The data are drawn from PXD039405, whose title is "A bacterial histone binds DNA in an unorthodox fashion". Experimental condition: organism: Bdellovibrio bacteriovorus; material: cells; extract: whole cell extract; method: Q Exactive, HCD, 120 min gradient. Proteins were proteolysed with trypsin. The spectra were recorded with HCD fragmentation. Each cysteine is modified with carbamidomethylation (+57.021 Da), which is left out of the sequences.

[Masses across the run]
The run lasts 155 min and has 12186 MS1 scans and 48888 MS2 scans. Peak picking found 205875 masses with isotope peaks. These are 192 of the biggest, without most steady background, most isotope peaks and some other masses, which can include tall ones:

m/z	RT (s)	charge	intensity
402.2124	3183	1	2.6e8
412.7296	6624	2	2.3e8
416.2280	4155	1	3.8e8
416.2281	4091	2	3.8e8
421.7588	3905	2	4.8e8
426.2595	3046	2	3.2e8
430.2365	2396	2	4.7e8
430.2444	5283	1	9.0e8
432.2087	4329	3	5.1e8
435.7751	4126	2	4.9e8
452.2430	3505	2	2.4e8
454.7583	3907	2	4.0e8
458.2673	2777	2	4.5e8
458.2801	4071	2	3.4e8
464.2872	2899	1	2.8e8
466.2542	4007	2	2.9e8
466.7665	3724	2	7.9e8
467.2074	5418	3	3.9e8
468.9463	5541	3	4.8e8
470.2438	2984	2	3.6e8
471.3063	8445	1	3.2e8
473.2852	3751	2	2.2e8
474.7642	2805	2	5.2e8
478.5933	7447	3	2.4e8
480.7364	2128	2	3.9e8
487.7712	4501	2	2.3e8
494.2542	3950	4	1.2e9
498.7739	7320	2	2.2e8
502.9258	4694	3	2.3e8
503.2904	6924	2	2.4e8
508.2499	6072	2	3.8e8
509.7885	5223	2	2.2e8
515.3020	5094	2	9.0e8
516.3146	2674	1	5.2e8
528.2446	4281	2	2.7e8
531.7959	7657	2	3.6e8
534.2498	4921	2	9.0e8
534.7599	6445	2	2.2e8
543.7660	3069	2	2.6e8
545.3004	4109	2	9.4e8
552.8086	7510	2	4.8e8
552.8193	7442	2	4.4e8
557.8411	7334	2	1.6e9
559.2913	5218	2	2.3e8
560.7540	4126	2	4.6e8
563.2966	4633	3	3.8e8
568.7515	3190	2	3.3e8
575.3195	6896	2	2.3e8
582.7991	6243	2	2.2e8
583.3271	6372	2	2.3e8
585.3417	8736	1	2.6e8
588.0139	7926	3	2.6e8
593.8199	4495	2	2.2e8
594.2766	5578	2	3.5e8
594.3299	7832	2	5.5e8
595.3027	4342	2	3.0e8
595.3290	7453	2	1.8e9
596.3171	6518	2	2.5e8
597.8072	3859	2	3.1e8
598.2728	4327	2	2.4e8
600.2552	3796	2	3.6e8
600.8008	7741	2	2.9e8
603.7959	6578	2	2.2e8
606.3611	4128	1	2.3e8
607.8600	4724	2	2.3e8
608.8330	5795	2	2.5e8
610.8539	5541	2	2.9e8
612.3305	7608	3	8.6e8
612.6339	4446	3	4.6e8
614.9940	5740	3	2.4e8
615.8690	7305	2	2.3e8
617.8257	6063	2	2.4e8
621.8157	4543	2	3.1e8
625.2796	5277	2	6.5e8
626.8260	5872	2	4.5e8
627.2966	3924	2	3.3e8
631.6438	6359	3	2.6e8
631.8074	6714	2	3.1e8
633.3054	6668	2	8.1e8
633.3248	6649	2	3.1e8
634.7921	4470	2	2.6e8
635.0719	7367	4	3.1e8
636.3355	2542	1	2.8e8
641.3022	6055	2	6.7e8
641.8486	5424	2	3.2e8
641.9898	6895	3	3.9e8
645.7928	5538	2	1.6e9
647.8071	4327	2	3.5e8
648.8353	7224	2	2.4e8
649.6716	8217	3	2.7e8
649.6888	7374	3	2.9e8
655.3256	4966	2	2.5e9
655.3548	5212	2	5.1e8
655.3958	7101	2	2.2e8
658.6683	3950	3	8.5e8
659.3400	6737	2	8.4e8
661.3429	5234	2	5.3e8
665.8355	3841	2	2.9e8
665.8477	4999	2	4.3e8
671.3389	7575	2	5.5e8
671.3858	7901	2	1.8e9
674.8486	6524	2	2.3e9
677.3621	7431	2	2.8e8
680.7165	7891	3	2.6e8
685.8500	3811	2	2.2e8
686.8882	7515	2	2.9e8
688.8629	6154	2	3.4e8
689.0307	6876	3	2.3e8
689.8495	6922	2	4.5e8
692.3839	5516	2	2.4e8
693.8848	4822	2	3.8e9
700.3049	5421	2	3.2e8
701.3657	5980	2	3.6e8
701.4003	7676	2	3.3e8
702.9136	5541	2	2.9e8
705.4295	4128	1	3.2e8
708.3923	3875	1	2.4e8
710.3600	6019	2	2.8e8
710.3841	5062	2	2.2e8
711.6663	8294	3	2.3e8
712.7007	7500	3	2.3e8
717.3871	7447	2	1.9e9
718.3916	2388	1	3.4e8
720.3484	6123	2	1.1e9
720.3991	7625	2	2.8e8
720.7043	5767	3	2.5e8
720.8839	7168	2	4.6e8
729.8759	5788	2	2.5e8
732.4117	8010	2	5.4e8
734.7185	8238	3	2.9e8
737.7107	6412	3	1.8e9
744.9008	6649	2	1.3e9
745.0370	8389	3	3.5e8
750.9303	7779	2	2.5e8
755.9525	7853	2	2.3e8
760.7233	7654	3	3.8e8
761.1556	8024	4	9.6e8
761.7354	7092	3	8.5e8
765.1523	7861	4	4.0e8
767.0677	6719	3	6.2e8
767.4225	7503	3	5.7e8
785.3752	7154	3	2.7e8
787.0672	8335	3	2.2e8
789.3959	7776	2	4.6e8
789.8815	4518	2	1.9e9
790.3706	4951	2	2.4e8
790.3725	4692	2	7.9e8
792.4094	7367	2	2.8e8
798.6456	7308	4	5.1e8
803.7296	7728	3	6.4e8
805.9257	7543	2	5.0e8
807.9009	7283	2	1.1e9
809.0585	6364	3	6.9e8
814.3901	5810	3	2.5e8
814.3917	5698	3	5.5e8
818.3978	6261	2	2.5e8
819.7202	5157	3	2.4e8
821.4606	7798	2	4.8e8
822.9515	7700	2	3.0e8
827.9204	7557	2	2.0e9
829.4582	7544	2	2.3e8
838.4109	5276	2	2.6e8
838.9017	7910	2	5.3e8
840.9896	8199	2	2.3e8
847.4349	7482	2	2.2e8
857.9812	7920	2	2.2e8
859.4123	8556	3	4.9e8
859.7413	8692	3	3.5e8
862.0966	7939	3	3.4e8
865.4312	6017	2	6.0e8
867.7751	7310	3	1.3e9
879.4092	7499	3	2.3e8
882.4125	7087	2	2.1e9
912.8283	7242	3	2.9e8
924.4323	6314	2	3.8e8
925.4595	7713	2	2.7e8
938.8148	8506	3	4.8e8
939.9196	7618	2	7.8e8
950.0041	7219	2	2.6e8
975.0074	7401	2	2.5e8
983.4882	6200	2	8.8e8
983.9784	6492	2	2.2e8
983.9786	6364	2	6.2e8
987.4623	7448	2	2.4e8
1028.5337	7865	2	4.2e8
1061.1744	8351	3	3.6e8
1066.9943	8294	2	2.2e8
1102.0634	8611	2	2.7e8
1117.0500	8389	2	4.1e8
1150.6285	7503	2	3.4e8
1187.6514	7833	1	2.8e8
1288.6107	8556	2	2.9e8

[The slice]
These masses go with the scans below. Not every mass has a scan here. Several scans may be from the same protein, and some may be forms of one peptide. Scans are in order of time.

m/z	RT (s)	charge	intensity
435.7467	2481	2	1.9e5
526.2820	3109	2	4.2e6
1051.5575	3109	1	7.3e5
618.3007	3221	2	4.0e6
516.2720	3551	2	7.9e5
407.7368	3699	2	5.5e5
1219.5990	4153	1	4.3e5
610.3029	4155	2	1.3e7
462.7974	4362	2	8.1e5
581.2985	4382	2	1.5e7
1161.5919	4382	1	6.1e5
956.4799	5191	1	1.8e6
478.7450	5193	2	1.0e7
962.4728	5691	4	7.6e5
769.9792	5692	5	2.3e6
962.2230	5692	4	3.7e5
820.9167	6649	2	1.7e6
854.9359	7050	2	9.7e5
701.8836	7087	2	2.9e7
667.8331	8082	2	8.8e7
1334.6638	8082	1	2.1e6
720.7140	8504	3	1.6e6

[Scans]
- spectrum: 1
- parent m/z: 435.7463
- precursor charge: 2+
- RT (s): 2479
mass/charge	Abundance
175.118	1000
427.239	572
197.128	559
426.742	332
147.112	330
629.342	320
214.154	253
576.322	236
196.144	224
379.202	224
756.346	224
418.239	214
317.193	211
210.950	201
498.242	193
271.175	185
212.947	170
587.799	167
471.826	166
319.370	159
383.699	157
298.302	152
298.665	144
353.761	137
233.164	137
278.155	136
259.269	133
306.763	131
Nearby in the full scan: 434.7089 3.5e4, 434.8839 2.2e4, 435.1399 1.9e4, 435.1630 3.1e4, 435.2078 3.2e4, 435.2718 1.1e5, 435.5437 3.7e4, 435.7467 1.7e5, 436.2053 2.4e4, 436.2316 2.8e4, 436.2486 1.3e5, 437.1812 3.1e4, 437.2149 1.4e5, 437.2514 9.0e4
Identified fragments:
  147.112 y1
  278.155 y2
  379.202 y3
  629.342 y5
  498.242 y4-18
  576.322 b5-17
  214.154 a2
  426.742 p-18^2
  427.239 p-17^2
First choice: QILHTMK
Reliability: 0.95
Source protein: Putative oxidoreductase (Bd0037, Q6MRN8)

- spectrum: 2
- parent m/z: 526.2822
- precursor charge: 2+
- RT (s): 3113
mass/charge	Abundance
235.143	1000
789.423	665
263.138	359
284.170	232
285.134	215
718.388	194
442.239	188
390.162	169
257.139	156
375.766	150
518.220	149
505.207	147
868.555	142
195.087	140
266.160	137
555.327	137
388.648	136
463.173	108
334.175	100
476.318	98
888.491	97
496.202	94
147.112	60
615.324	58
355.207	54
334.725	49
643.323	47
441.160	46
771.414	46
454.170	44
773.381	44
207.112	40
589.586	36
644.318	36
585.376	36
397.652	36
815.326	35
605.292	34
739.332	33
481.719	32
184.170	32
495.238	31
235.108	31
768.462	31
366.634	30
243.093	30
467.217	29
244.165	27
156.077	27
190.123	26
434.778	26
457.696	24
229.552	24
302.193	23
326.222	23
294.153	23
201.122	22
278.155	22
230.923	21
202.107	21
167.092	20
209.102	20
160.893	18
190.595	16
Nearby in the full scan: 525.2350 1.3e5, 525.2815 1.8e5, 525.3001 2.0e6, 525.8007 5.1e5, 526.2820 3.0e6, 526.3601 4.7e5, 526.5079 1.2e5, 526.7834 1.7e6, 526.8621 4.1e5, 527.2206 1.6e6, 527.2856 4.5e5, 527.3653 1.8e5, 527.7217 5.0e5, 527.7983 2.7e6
Identified fragments:
  147.112 y1
  284.170 y2
  355.207 y3
  442.239 y4
  555.327 y5
  718.388 y6
  789.423 y7
  888.491 y8
  263.138 b2
  334.175 b3
  266.160 y2-18
  771.414 y7-18
  235.143 a2
  201.122 int. LS
  207.112 int. AY-28
  209.102 int. AH
  235.108 int. AY
First choice: YVAYLSAHK
Reliability: 0.99
Source protein: Dipeptidyl anminopeptidase (Bd2519, Q6MK90)

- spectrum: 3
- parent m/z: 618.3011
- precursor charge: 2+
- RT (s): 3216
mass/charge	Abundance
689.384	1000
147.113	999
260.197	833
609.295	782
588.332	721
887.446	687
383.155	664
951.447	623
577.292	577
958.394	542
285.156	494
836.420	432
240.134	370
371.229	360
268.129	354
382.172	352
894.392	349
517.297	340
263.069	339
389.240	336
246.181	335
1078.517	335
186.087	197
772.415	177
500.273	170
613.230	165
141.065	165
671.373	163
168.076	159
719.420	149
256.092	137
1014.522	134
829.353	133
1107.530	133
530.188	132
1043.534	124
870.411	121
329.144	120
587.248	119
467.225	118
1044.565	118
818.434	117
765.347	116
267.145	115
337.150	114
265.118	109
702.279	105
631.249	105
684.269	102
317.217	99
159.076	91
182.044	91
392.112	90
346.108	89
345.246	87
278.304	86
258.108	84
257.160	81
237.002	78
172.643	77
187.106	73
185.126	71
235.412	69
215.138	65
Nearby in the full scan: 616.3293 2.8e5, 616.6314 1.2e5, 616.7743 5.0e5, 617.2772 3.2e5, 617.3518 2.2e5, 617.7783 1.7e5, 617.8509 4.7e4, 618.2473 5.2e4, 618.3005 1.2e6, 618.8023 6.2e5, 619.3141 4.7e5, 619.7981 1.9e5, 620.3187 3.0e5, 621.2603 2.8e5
Identified fragments:
  147.113 y1
  260.197 y2
  389.240 y3
  517.297 y4
  588.332 y5
  689.384 y6
  836.420 y7
  951.447 y8
  1107.530 y10
  186.087 b2
  285.156 b3
  371.229 y3-18
  500.273 y4-17
  671.373 y6-18
  772.415 y7-64
  887.446 y8-64
  467.225 y8-18^2
  1043.534 y10-64
  168.076 b2-18
  267.145 b3-18
  268.129 b3-17
  382.172 b4-18
  383.155 b4-17
  530.188 b5-17
  702.279 b7-17
  829.353 b8-18
  958.394 b9-18
  257.160 a3
  609.295 p-18^2
  258.108 int. QE
  263.069 int. DM[Oxidation]
  329.144 int. AQE
First choice: QGVDM[Oxidation]TAQELK
Reliability: 0.99
Source protein: Protein GrpE (grpE, Q6MGQ3)

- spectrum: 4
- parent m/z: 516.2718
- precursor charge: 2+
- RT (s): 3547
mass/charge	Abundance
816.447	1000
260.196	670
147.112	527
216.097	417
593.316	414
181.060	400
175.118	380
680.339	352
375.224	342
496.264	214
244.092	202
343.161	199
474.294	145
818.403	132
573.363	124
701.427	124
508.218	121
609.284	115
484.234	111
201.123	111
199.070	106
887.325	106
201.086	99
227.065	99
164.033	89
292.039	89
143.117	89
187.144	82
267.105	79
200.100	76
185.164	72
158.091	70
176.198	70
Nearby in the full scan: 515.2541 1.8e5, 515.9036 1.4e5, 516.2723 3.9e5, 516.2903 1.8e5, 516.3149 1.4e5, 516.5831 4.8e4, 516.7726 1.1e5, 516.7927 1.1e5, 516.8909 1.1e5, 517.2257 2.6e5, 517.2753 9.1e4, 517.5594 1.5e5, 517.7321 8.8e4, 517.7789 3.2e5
Identified fragments:
  147.112 y1
  260.196 y2
  375.224 y3
  474.294 y4
  573.363 y5
  701.427 y6
  816.447 y7
  216.097 b2
  199.070 b2-17
  244.092 int. QD
  343.161 int. DQV
First choice: SQDQVVDLK
Reliability: 0.99
Source protein: Glutamate-ammonia-ligase adenylyltransferase (glnE, Q6MRB3)

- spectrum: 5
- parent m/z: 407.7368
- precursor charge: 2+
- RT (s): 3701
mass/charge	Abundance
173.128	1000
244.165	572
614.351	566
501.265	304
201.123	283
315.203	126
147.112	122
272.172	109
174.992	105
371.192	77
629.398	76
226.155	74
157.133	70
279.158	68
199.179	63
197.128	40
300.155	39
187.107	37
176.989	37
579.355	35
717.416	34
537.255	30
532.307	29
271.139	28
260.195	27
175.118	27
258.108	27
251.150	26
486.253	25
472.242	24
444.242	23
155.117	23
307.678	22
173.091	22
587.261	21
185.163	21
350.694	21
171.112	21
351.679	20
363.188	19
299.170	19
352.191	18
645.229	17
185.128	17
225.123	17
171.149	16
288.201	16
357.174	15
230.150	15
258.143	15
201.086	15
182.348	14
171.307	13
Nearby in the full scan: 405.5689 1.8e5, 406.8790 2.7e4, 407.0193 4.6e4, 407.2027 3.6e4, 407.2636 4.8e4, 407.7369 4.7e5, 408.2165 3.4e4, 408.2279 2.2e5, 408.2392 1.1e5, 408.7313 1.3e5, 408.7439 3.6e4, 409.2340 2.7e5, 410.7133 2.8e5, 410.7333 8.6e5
Identified fragments:
  147.112 y1
  244.165 y2
  315.203 y3
  444.242 y4
  501.265 y5
  614.351 y6
  307.678 y6^2
  201.123 b2
  226.155 y2-18
  173.128 a2
  171.112 int. LG
  173.091 int. EA-28
  201.086 int. EA
  258.108 int. GEA
  300.155 int. LGE
  371.192 int. LGEA
First choice: SLLGEAPK
Reliability: 0.99
Source protein: Glutamate-ammonia-ligase adenylyltransferase (glnE, Q6MRB3)

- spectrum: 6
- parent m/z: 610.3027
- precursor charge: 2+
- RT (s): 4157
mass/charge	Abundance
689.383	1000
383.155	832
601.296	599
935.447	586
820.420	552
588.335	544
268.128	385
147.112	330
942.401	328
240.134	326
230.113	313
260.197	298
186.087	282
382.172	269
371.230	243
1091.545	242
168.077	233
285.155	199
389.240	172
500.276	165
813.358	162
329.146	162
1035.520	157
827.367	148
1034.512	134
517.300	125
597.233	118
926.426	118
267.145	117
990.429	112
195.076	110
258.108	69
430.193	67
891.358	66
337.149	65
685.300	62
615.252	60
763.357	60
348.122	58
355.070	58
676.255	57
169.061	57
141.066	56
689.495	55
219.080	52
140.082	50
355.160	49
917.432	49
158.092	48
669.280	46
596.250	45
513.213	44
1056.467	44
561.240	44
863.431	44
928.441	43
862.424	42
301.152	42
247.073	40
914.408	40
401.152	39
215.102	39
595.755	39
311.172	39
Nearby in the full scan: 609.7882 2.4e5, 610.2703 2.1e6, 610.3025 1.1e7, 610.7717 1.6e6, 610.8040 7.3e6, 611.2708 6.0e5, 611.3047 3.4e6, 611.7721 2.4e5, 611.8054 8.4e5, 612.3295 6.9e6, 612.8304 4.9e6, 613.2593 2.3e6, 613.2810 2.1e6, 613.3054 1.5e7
Relative to scan 3, this peptide measures about 16.00 Da lighter. The peaks in common include scan 3's b2, b3, y1, y2, y3, y4, y5 and y6. Moved by the same mass: scan 3's y7 to 820.420, y8 to 935.447, y10 to 1091.545.
Identified fragments:
  147.112 y1
  260.197 y2
  389.240 y3
  517.300 y4
  588.335 y5
  689.383 y6
  820.420 y7
  935.447 y8
  1034.512 y9
  1091.545 y10
  186.087 b2
  285.155 b3
  371.230 y3-18
  500.276 y4-17
  917.432 y8-18
  168.077 b2-18
  169.061 b2-17
  267.145 b3-18
  268.128 b3-17
  382.172 b4-18
  383.155 b4-17
  513.213 b5-18
  615.252 b6-17
  685.300 b7-18
  813.358 b8-18
  942.401 b9-18
  1056.467 b10-17
  158.092 a2
  601.296 p-18^2
  215.102 int. VD
  219.080 int. DM-28
  230.113 int. QE-28
  247.073 int. DM
  258.108 int. QE
  301.152 int. TAQ
  329.146 int. AQE
  348.122 int. DMT
  430.193 int. TAQE
  1035.520 y9+i
First choice: QGVDMTAQELK
Reliability: 0.99
Source protein: Protein GrpE (grpE, Q6MGQ3)

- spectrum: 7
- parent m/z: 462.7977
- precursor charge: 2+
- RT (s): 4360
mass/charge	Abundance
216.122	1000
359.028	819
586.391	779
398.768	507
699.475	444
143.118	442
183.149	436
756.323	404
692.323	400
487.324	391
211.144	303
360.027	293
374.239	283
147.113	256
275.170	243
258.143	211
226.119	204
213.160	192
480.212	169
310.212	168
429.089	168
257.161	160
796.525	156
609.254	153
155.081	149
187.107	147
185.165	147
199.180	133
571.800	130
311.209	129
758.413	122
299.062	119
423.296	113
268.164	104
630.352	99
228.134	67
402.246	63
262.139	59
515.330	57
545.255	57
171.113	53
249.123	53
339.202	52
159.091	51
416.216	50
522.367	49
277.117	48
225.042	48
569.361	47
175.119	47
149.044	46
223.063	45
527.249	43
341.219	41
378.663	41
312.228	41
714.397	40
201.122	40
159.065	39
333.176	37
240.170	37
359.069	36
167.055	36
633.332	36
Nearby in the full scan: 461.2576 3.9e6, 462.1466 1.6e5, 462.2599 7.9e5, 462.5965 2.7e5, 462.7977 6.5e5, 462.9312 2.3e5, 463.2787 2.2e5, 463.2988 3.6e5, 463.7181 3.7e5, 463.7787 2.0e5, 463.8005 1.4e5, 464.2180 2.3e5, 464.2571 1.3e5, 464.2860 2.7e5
Identified fragments:
  147.113 y1
  275.170 y2
  374.239 y3
  487.324 y4
  586.391 y5
  699.475 y6
  796.525 y7
  398.768 y7^2
  226.119 b3
  339.202 b4
  257.161 y2-18
  258.143 y2-17
  569.361 y5-17
  311.209 a4
  268.164 int. GPL
  310.212 int. PLV
  312.228 int. VIV
  341.219 int. IVQ
  423.296 int. PLVI
  522.367 int. PLVIV
First choice: AGPLVIVQK
Reliability: 0.99
Source protein: Glutamate-ammonia-ligase adenylyltransferase (glnE, Q6MRB3)

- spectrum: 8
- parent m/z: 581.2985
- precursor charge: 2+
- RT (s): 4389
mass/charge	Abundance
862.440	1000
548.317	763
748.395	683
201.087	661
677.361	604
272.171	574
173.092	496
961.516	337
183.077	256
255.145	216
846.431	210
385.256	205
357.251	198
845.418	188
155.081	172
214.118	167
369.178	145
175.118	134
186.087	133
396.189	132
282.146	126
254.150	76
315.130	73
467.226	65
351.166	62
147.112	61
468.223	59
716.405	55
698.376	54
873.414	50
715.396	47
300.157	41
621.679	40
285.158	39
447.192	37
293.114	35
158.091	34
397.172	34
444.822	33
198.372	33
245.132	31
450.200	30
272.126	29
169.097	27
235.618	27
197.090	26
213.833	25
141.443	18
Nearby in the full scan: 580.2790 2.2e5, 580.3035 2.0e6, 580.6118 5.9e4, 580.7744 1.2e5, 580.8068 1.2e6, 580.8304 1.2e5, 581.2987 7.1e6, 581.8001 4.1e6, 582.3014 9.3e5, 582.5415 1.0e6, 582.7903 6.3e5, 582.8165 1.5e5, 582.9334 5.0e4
Identified fragments:
  175.118 y1
  272.171 y2
  385.256 y3
  548.317 y4
  677.361 y5
  748.395 y6
  862.440 y7
  961.516 y8
  201.087 b2
  300.157 b3
  158.091 y1-17
  255.145 y2-17
  845.418 y7-17
  183.077 b2-18
  282.146 b3-18
  396.189 b4-18
  397.172 b4-17
  467.226 b5-18
  173.092 a2
  186.087 int. NA
  214.118 int. VN
  293.114 int. EY
  315.130 int. NAE
First choice: EAVNAEYIPR
Reliability: 0.99
Source protein: Dipeptidyl anminopeptidase (Bd2519, Q6MK90)

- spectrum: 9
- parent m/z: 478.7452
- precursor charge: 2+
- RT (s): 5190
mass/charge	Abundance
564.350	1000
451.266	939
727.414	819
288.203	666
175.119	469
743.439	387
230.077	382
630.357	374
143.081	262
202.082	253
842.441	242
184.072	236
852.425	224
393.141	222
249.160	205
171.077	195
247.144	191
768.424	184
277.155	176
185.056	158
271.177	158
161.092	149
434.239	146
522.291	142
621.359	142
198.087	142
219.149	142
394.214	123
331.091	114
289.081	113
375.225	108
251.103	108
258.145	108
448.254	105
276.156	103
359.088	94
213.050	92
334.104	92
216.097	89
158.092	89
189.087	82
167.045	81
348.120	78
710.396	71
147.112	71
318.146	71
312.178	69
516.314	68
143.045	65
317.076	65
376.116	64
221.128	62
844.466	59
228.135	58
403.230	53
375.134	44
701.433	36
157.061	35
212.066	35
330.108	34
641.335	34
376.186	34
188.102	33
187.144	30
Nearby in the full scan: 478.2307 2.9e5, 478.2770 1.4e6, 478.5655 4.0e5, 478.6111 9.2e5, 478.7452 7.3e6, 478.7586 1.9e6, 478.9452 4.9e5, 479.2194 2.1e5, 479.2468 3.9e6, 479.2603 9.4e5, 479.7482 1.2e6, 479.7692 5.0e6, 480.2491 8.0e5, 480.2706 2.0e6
Identified fragments:
  175.119 y1
  288.203 y2
  451.266 y3
  564.350 y4
  727.414 y5
  842.441 y6
  230.077 b2
  393.141 b3
  158.092 y1-17
  271.177 y2-17
  434.239 y3-17
  212.066 b2-18
  213.050 b2-17
  376.116 b3-17
  202.082 a2
  249.160 int. YL-28
  277.155 int. YL
First choice: NDYLYLR
Reliability: 0.99
Source protein: Protein GrpE (grpE, Q6MGQ3)

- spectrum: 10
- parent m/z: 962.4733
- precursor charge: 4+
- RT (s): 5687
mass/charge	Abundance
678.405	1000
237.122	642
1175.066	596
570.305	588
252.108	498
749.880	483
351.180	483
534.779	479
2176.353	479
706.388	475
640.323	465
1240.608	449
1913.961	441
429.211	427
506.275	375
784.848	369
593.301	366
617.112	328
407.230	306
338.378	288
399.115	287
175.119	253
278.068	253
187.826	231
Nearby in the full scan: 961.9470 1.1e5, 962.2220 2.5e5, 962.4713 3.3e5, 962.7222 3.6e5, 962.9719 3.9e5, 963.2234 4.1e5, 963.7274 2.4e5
Identified fragments:
  175.119 y1
  678.405 y6
  1240.608 y11
  252.108 b2
  351.180 b3
  593.301 b5
  706.388 b6
  506.275 b9^2
  534.779 b10^2
  570.305 b11^2
  749.880 b14^2
  640.323 b18^3
First choice: HNVIEIPAHGAPFDPSVHEALSSEATDQM[Oxidation]APGHIVR isolated at M+1
Reliability: 0.90
Source protein: Protein GrpE (grpE, Q6MGQ3)

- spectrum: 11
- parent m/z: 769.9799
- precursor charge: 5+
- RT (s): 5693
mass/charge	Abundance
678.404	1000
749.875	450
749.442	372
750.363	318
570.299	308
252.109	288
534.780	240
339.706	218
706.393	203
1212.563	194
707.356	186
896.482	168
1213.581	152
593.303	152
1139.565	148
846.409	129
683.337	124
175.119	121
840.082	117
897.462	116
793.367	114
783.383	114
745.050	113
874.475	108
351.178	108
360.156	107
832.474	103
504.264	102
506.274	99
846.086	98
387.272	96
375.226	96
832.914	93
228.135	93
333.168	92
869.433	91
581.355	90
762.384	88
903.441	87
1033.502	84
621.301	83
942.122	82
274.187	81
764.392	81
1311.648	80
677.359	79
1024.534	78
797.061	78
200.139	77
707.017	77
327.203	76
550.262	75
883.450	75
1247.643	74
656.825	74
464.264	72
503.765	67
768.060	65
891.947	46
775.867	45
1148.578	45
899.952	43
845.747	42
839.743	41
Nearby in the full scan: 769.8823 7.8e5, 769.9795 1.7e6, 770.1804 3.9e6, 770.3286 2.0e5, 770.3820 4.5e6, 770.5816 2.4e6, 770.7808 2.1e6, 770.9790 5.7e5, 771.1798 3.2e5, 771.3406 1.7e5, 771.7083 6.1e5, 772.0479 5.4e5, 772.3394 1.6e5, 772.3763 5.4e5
Identified fragments:
  175.119 y1
  274.187 y2
  387.272 y3
  581.355 y5
  678.404 y6
  339.706 y6^2
  749.442 y7
  375.226 y7^2
  896.482 y8
  1024.534 y9
  1139.565 y10
  1311.648 y12
  899.952 y17^2
  783.383 y22^3
  252.109 b2
  351.178 b3
  464.264 b4
  593.303 b5
  706.393 b6
  874.475 b8
  506.274 b9^2
  534.780 b10^2
  570.299 b11^2
  749.875 b14^2
  683.337 b19^3
  707.017 b20^3
  845.747 b24^3
  869.433 b25^3
  832.474 y8-64
  504.264 y9-17^2
  1247.643 y12-64
  333.168 b3-18
  832.914 b16-18^2
  360.156 int. PFD
  550.262 int. PSVHE
  621.301 int. PSVHEA
  707.356 b20^3+i
  846.086 b24^3+i
First choice: HNVIEIPAHGAPFDPSVHEALSSEATDQM[Oxidation]APGHIVR
Reliability: 0.99
Source protein: Protein GrpE (grpE, Q6MGQ3)
Another precursor seems to contribute: NLVGNNYSPYLER (2+), giving b2 228.135, b3 327.203, y5 677.359, y6 764.392, y10 1212.563

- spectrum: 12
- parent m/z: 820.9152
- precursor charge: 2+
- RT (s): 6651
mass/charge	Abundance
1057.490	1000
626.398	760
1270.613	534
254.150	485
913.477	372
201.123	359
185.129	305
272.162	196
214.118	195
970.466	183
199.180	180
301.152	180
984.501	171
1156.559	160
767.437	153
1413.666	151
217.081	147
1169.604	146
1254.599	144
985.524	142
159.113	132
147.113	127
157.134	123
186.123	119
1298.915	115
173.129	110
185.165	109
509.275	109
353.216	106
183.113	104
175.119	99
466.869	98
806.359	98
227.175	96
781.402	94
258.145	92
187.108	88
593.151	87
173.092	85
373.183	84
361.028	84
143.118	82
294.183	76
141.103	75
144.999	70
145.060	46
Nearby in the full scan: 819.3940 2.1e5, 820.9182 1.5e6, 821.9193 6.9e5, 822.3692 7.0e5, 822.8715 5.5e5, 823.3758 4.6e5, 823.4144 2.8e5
Identified fragments:
  147.113 y1
  294.183 y2
  509.275 y4
  970.466 y8
  1057.490 y9
  1156.559 y10
  1270.613 y11
  185.129 b2
  272.162 b3
  254.150 b3-18
  353.216 b4-18
  157.134 a2
  159.113 int. SV-28
  173.129 int. LS-28
  183.113 int. LS-18
  186.123 int. VN-28
  187.108 int. SV
  201.123 int. LS
  214.118 int. VN
  258.145 int. VSA
  301.152 int. SVN
First choice: ALSVNVSAENFNTFK
Reliability: 0.99
Source protein: Protein GrpE (grpE, Q6MGQ3)

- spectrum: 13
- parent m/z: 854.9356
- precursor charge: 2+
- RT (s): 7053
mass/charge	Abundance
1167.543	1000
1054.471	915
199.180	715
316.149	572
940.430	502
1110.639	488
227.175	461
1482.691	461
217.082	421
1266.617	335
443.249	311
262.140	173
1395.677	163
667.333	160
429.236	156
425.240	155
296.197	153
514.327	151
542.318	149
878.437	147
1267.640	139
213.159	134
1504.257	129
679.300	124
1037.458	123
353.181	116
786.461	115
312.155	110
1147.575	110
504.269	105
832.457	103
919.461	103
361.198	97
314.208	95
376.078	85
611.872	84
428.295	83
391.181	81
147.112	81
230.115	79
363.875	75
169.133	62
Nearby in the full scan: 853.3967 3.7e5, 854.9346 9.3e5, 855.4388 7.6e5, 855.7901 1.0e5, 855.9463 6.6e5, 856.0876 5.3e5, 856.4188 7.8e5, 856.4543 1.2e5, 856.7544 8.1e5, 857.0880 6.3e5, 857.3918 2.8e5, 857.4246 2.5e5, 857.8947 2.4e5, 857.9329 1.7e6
Identified fragments:
  147.112 y1
  262.140 y2
  391.181 y3
  504.269 y4
  667.333 y5
  940.430 y8
  1054.471 y9
  1167.543 y10
  1266.617 y11
  1395.677 y12
  1482.691 y13
  227.175 b2
  314.208 b3
  443.249 b4
  542.318 b5
  1037.458 y9-17
  296.197 b3-18
  425.240 b4-18
  199.180 a2
  514.327 a5
  213.159 int. VI
  217.082 int. SE
  316.149 int. SEV
  429.236 int. LSEV
First choice: LLSEVINGSEYLEDK
Reliability: 0.99
Source protein: Glutamate-ammonia-ligase adenylyltransferase (glnE, Q6MRB3)

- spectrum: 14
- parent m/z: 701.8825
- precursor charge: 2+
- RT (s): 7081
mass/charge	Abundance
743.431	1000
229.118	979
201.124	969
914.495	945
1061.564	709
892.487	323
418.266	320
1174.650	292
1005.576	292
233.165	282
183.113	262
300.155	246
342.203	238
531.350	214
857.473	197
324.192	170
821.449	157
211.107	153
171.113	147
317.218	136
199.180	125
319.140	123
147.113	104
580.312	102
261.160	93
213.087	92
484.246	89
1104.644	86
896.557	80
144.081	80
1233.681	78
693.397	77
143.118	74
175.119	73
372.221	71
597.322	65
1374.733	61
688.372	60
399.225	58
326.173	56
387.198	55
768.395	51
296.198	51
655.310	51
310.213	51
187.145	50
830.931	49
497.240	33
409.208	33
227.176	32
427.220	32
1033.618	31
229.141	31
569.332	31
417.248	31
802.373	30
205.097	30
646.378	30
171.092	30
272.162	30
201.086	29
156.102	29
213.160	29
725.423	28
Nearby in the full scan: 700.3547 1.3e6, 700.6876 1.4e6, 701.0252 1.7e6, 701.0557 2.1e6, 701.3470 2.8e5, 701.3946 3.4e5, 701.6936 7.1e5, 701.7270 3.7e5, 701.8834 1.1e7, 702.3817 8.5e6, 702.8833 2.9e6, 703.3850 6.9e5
Identified fragments:
  147.113 y1
  317.218 y3
  418.266 y4
  531.350 y5
  646.378 y6
  743.431 y7
  372.221 y7^2
  857.473 y8
  914.495 y9
  1061.564 y10
  1174.650 y11
  229.118 b2
  342.203 b3
  725.423 y7-18
  211.107 b2-18
  324.192 b3-18
  201.124 a2
  143.118 int. GI-28
  171.113 int. GI
  205.097 int. FG
  213.087 int. PD
  213.160 int. VL
  233.165 int. LF-28
  261.160 int. LF
  272.162 int. ITG
  319.140 int. FGN
  326.173 int. PDI
  417.248 int. VLFG
  427.220 int. PDIT
  597.322 int. PDITGI
First choice: EVLFGNPDITGIK
Reliability: 0.99
Source protein: Dipeptidyl anminopeptidase (Bd2519, Q6MK90)

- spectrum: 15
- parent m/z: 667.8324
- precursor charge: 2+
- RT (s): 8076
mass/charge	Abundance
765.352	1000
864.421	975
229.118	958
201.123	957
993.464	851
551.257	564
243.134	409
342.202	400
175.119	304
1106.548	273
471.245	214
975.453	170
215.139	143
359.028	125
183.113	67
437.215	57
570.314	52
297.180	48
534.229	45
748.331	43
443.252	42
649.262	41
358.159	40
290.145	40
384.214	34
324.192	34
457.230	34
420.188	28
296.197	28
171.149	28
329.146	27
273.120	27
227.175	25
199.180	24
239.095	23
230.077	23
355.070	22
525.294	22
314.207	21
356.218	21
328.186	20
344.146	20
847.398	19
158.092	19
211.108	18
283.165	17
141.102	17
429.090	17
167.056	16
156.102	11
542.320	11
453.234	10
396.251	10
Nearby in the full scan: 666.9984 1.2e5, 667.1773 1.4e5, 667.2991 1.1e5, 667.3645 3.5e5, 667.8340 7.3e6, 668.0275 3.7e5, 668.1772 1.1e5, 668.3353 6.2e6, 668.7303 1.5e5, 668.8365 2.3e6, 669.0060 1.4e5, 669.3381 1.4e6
Identified fragments:
  175.119 y1
  290.145 y2
  437.215 y3
  551.257 y4
  765.352 y6
  864.421 y7
  993.464 y8
  1106.548 y9
  229.118 b2
  342.202 b3
  471.245 b4
  570.314 b5
  158.092 y1-17
  273.120 y2-17
  420.188 y3-17
  534.229 y4-17
  649.262 y5-17
  748.331 y6-17
  847.398 y7-17
  975.453 y8-18
  211.108 b2-18
  324.192 b3-18
  453.234 b4-18
  201.123 a2
  314.207 a3
  443.252 a4
  542.320 a5
  199.180 int. LL-28
  215.139 int. LE-28
  227.175 int. LL
  230.077 int. DN
  243.134 int. LE
  328.186 int. EVV
  329.146 int. VDN
  356.218 int. LLE
First choice: DLLEVVDNFDR
Reliability: 0.99
Source protein: Protein GrpE (grpE, Q6MGQ3)

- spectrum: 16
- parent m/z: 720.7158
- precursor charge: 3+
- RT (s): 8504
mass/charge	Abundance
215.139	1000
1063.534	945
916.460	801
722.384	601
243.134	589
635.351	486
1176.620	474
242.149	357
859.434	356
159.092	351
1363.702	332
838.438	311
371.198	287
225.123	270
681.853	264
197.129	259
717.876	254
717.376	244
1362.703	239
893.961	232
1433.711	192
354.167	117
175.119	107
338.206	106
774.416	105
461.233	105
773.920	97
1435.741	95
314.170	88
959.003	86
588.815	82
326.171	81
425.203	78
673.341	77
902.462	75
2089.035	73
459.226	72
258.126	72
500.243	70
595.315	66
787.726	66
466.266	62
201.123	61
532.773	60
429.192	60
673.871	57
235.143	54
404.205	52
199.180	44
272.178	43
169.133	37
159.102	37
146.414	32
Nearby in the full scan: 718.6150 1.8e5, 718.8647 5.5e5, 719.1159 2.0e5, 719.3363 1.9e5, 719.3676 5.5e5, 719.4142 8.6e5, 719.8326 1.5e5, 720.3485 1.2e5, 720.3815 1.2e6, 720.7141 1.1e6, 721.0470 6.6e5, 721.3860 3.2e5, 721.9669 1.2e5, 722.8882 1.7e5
Identified fragments:
  175.119 y1
  635.351 y5
  722.384 y6
  859.434 y7
  916.460 y8
  1063.534 y9
  1176.620 y10
  588.815 y10^2
  1362.703 y11
  681.853 y11^2
  1433.711 y12
  717.376 y12^2
  773.920 y13^2
  838.438 y14^2
  902.462 y15^2
  959.003 y16^2
  243.134 b2
  673.341 y11-17^2
  893.961 y15-17^2
  225.123 b2-18
  338.206 b3-18
  466.266 b4-18
  595.315 b5-18
  215.139 a2
  201.123 int. LS
  242.149 int. LQ
  258.126 int. AW
  314.170 int. ELA
  159.092 immonium W
  717.876 y12^2+i
  774.416 y13^2+i
  1363.702 y11+i
First choice: ELLQELAWLFGHSPYLSR isolated at M+1
Reliability: 0.99
Source protein: Glutamate-ammonia-ligase adenylyltransferase (glnE, Q6MRB3)

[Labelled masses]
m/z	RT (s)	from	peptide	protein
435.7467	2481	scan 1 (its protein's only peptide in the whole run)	QILHTMK	Putative oxidoreductase (Q6MRN8) (rests on one peptide)
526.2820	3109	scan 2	YVAYLSAHK	Dipeptidyl anminopeptidase (Q6MK90)
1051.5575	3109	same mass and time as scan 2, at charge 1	YVAYLSAHK	Dipeptidyl anminopeptidase (Q6MK90)
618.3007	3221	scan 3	QGVDM[Oxidation]TAQELK	grpE
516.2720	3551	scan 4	SQDQVVDLK	glnE
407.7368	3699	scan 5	SLLGEAPK	glnE
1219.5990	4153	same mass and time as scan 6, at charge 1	QGVDMTAQELK	grpE
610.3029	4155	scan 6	QGVDMTAQELK	grpE
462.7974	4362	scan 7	AGPLVIVQK	glnE
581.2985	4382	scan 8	EAVNAEYIPR	Dipeptidyl anminopeptidase (Q6MK90)
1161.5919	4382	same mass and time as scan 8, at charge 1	EAVNAEYIPR	Dipeptidyl anminopeptidase (Q6MK90)
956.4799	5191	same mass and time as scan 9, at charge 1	NDYLYLR	grpE
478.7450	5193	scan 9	NDYLYLR	grpE
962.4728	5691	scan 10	HNVIEIPAHGAPFDPSVHEALSSEATDQM[Oxidation]APGHIVR isolated at M+1	grpE
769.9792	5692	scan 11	HNVIEIPAHGAPFDPSVHEALSSEATDQM[Oxidation]APGHIVR	grpE
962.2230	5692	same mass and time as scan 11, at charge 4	HNVIEIPAHGAPFDPSVHEALSSEATDQM[Oxidation]APGHIVR	grpE
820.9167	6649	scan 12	ALSVNVSAENFNTFK	grpE
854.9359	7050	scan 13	LLSEVINGSEYLEDK	glnE
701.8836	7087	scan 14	EVLFGNPDITGIK	Dipeptidyl anminopeptidase (Q6MK90)
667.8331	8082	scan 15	DLLEVVDNFDR	grpE
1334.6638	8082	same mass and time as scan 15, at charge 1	DLLEVVDNFDR	grpE
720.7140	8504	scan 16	ELLQELAWLFGHSPYLSR isolated at M+1	glnE

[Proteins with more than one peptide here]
- Scans 2, 8 and 14: 3 peptides of Dipeptidyl anminopeptidase (Bd2519, Q6MK90). These scans cover residues 27-49 and 56-64 of its 659 residues.
- Scans 3, 6, 9, 10, 11, 12 and 15: 5 peptides of Protein GrpE (grpE, Q6MGQ3). These scans cover residues 36-42, 70-106 and 112-147 of its 172 residues.
- Scans 4, 5, 7, 13 and 16: 5 peptides of Glutamate-ammonia-ligase adenylyltransferase (glnE, Q6MRB3). These scans cover residues 203-211, 319-326, 415-432, 468-482 and 580-588 of its 766 residues.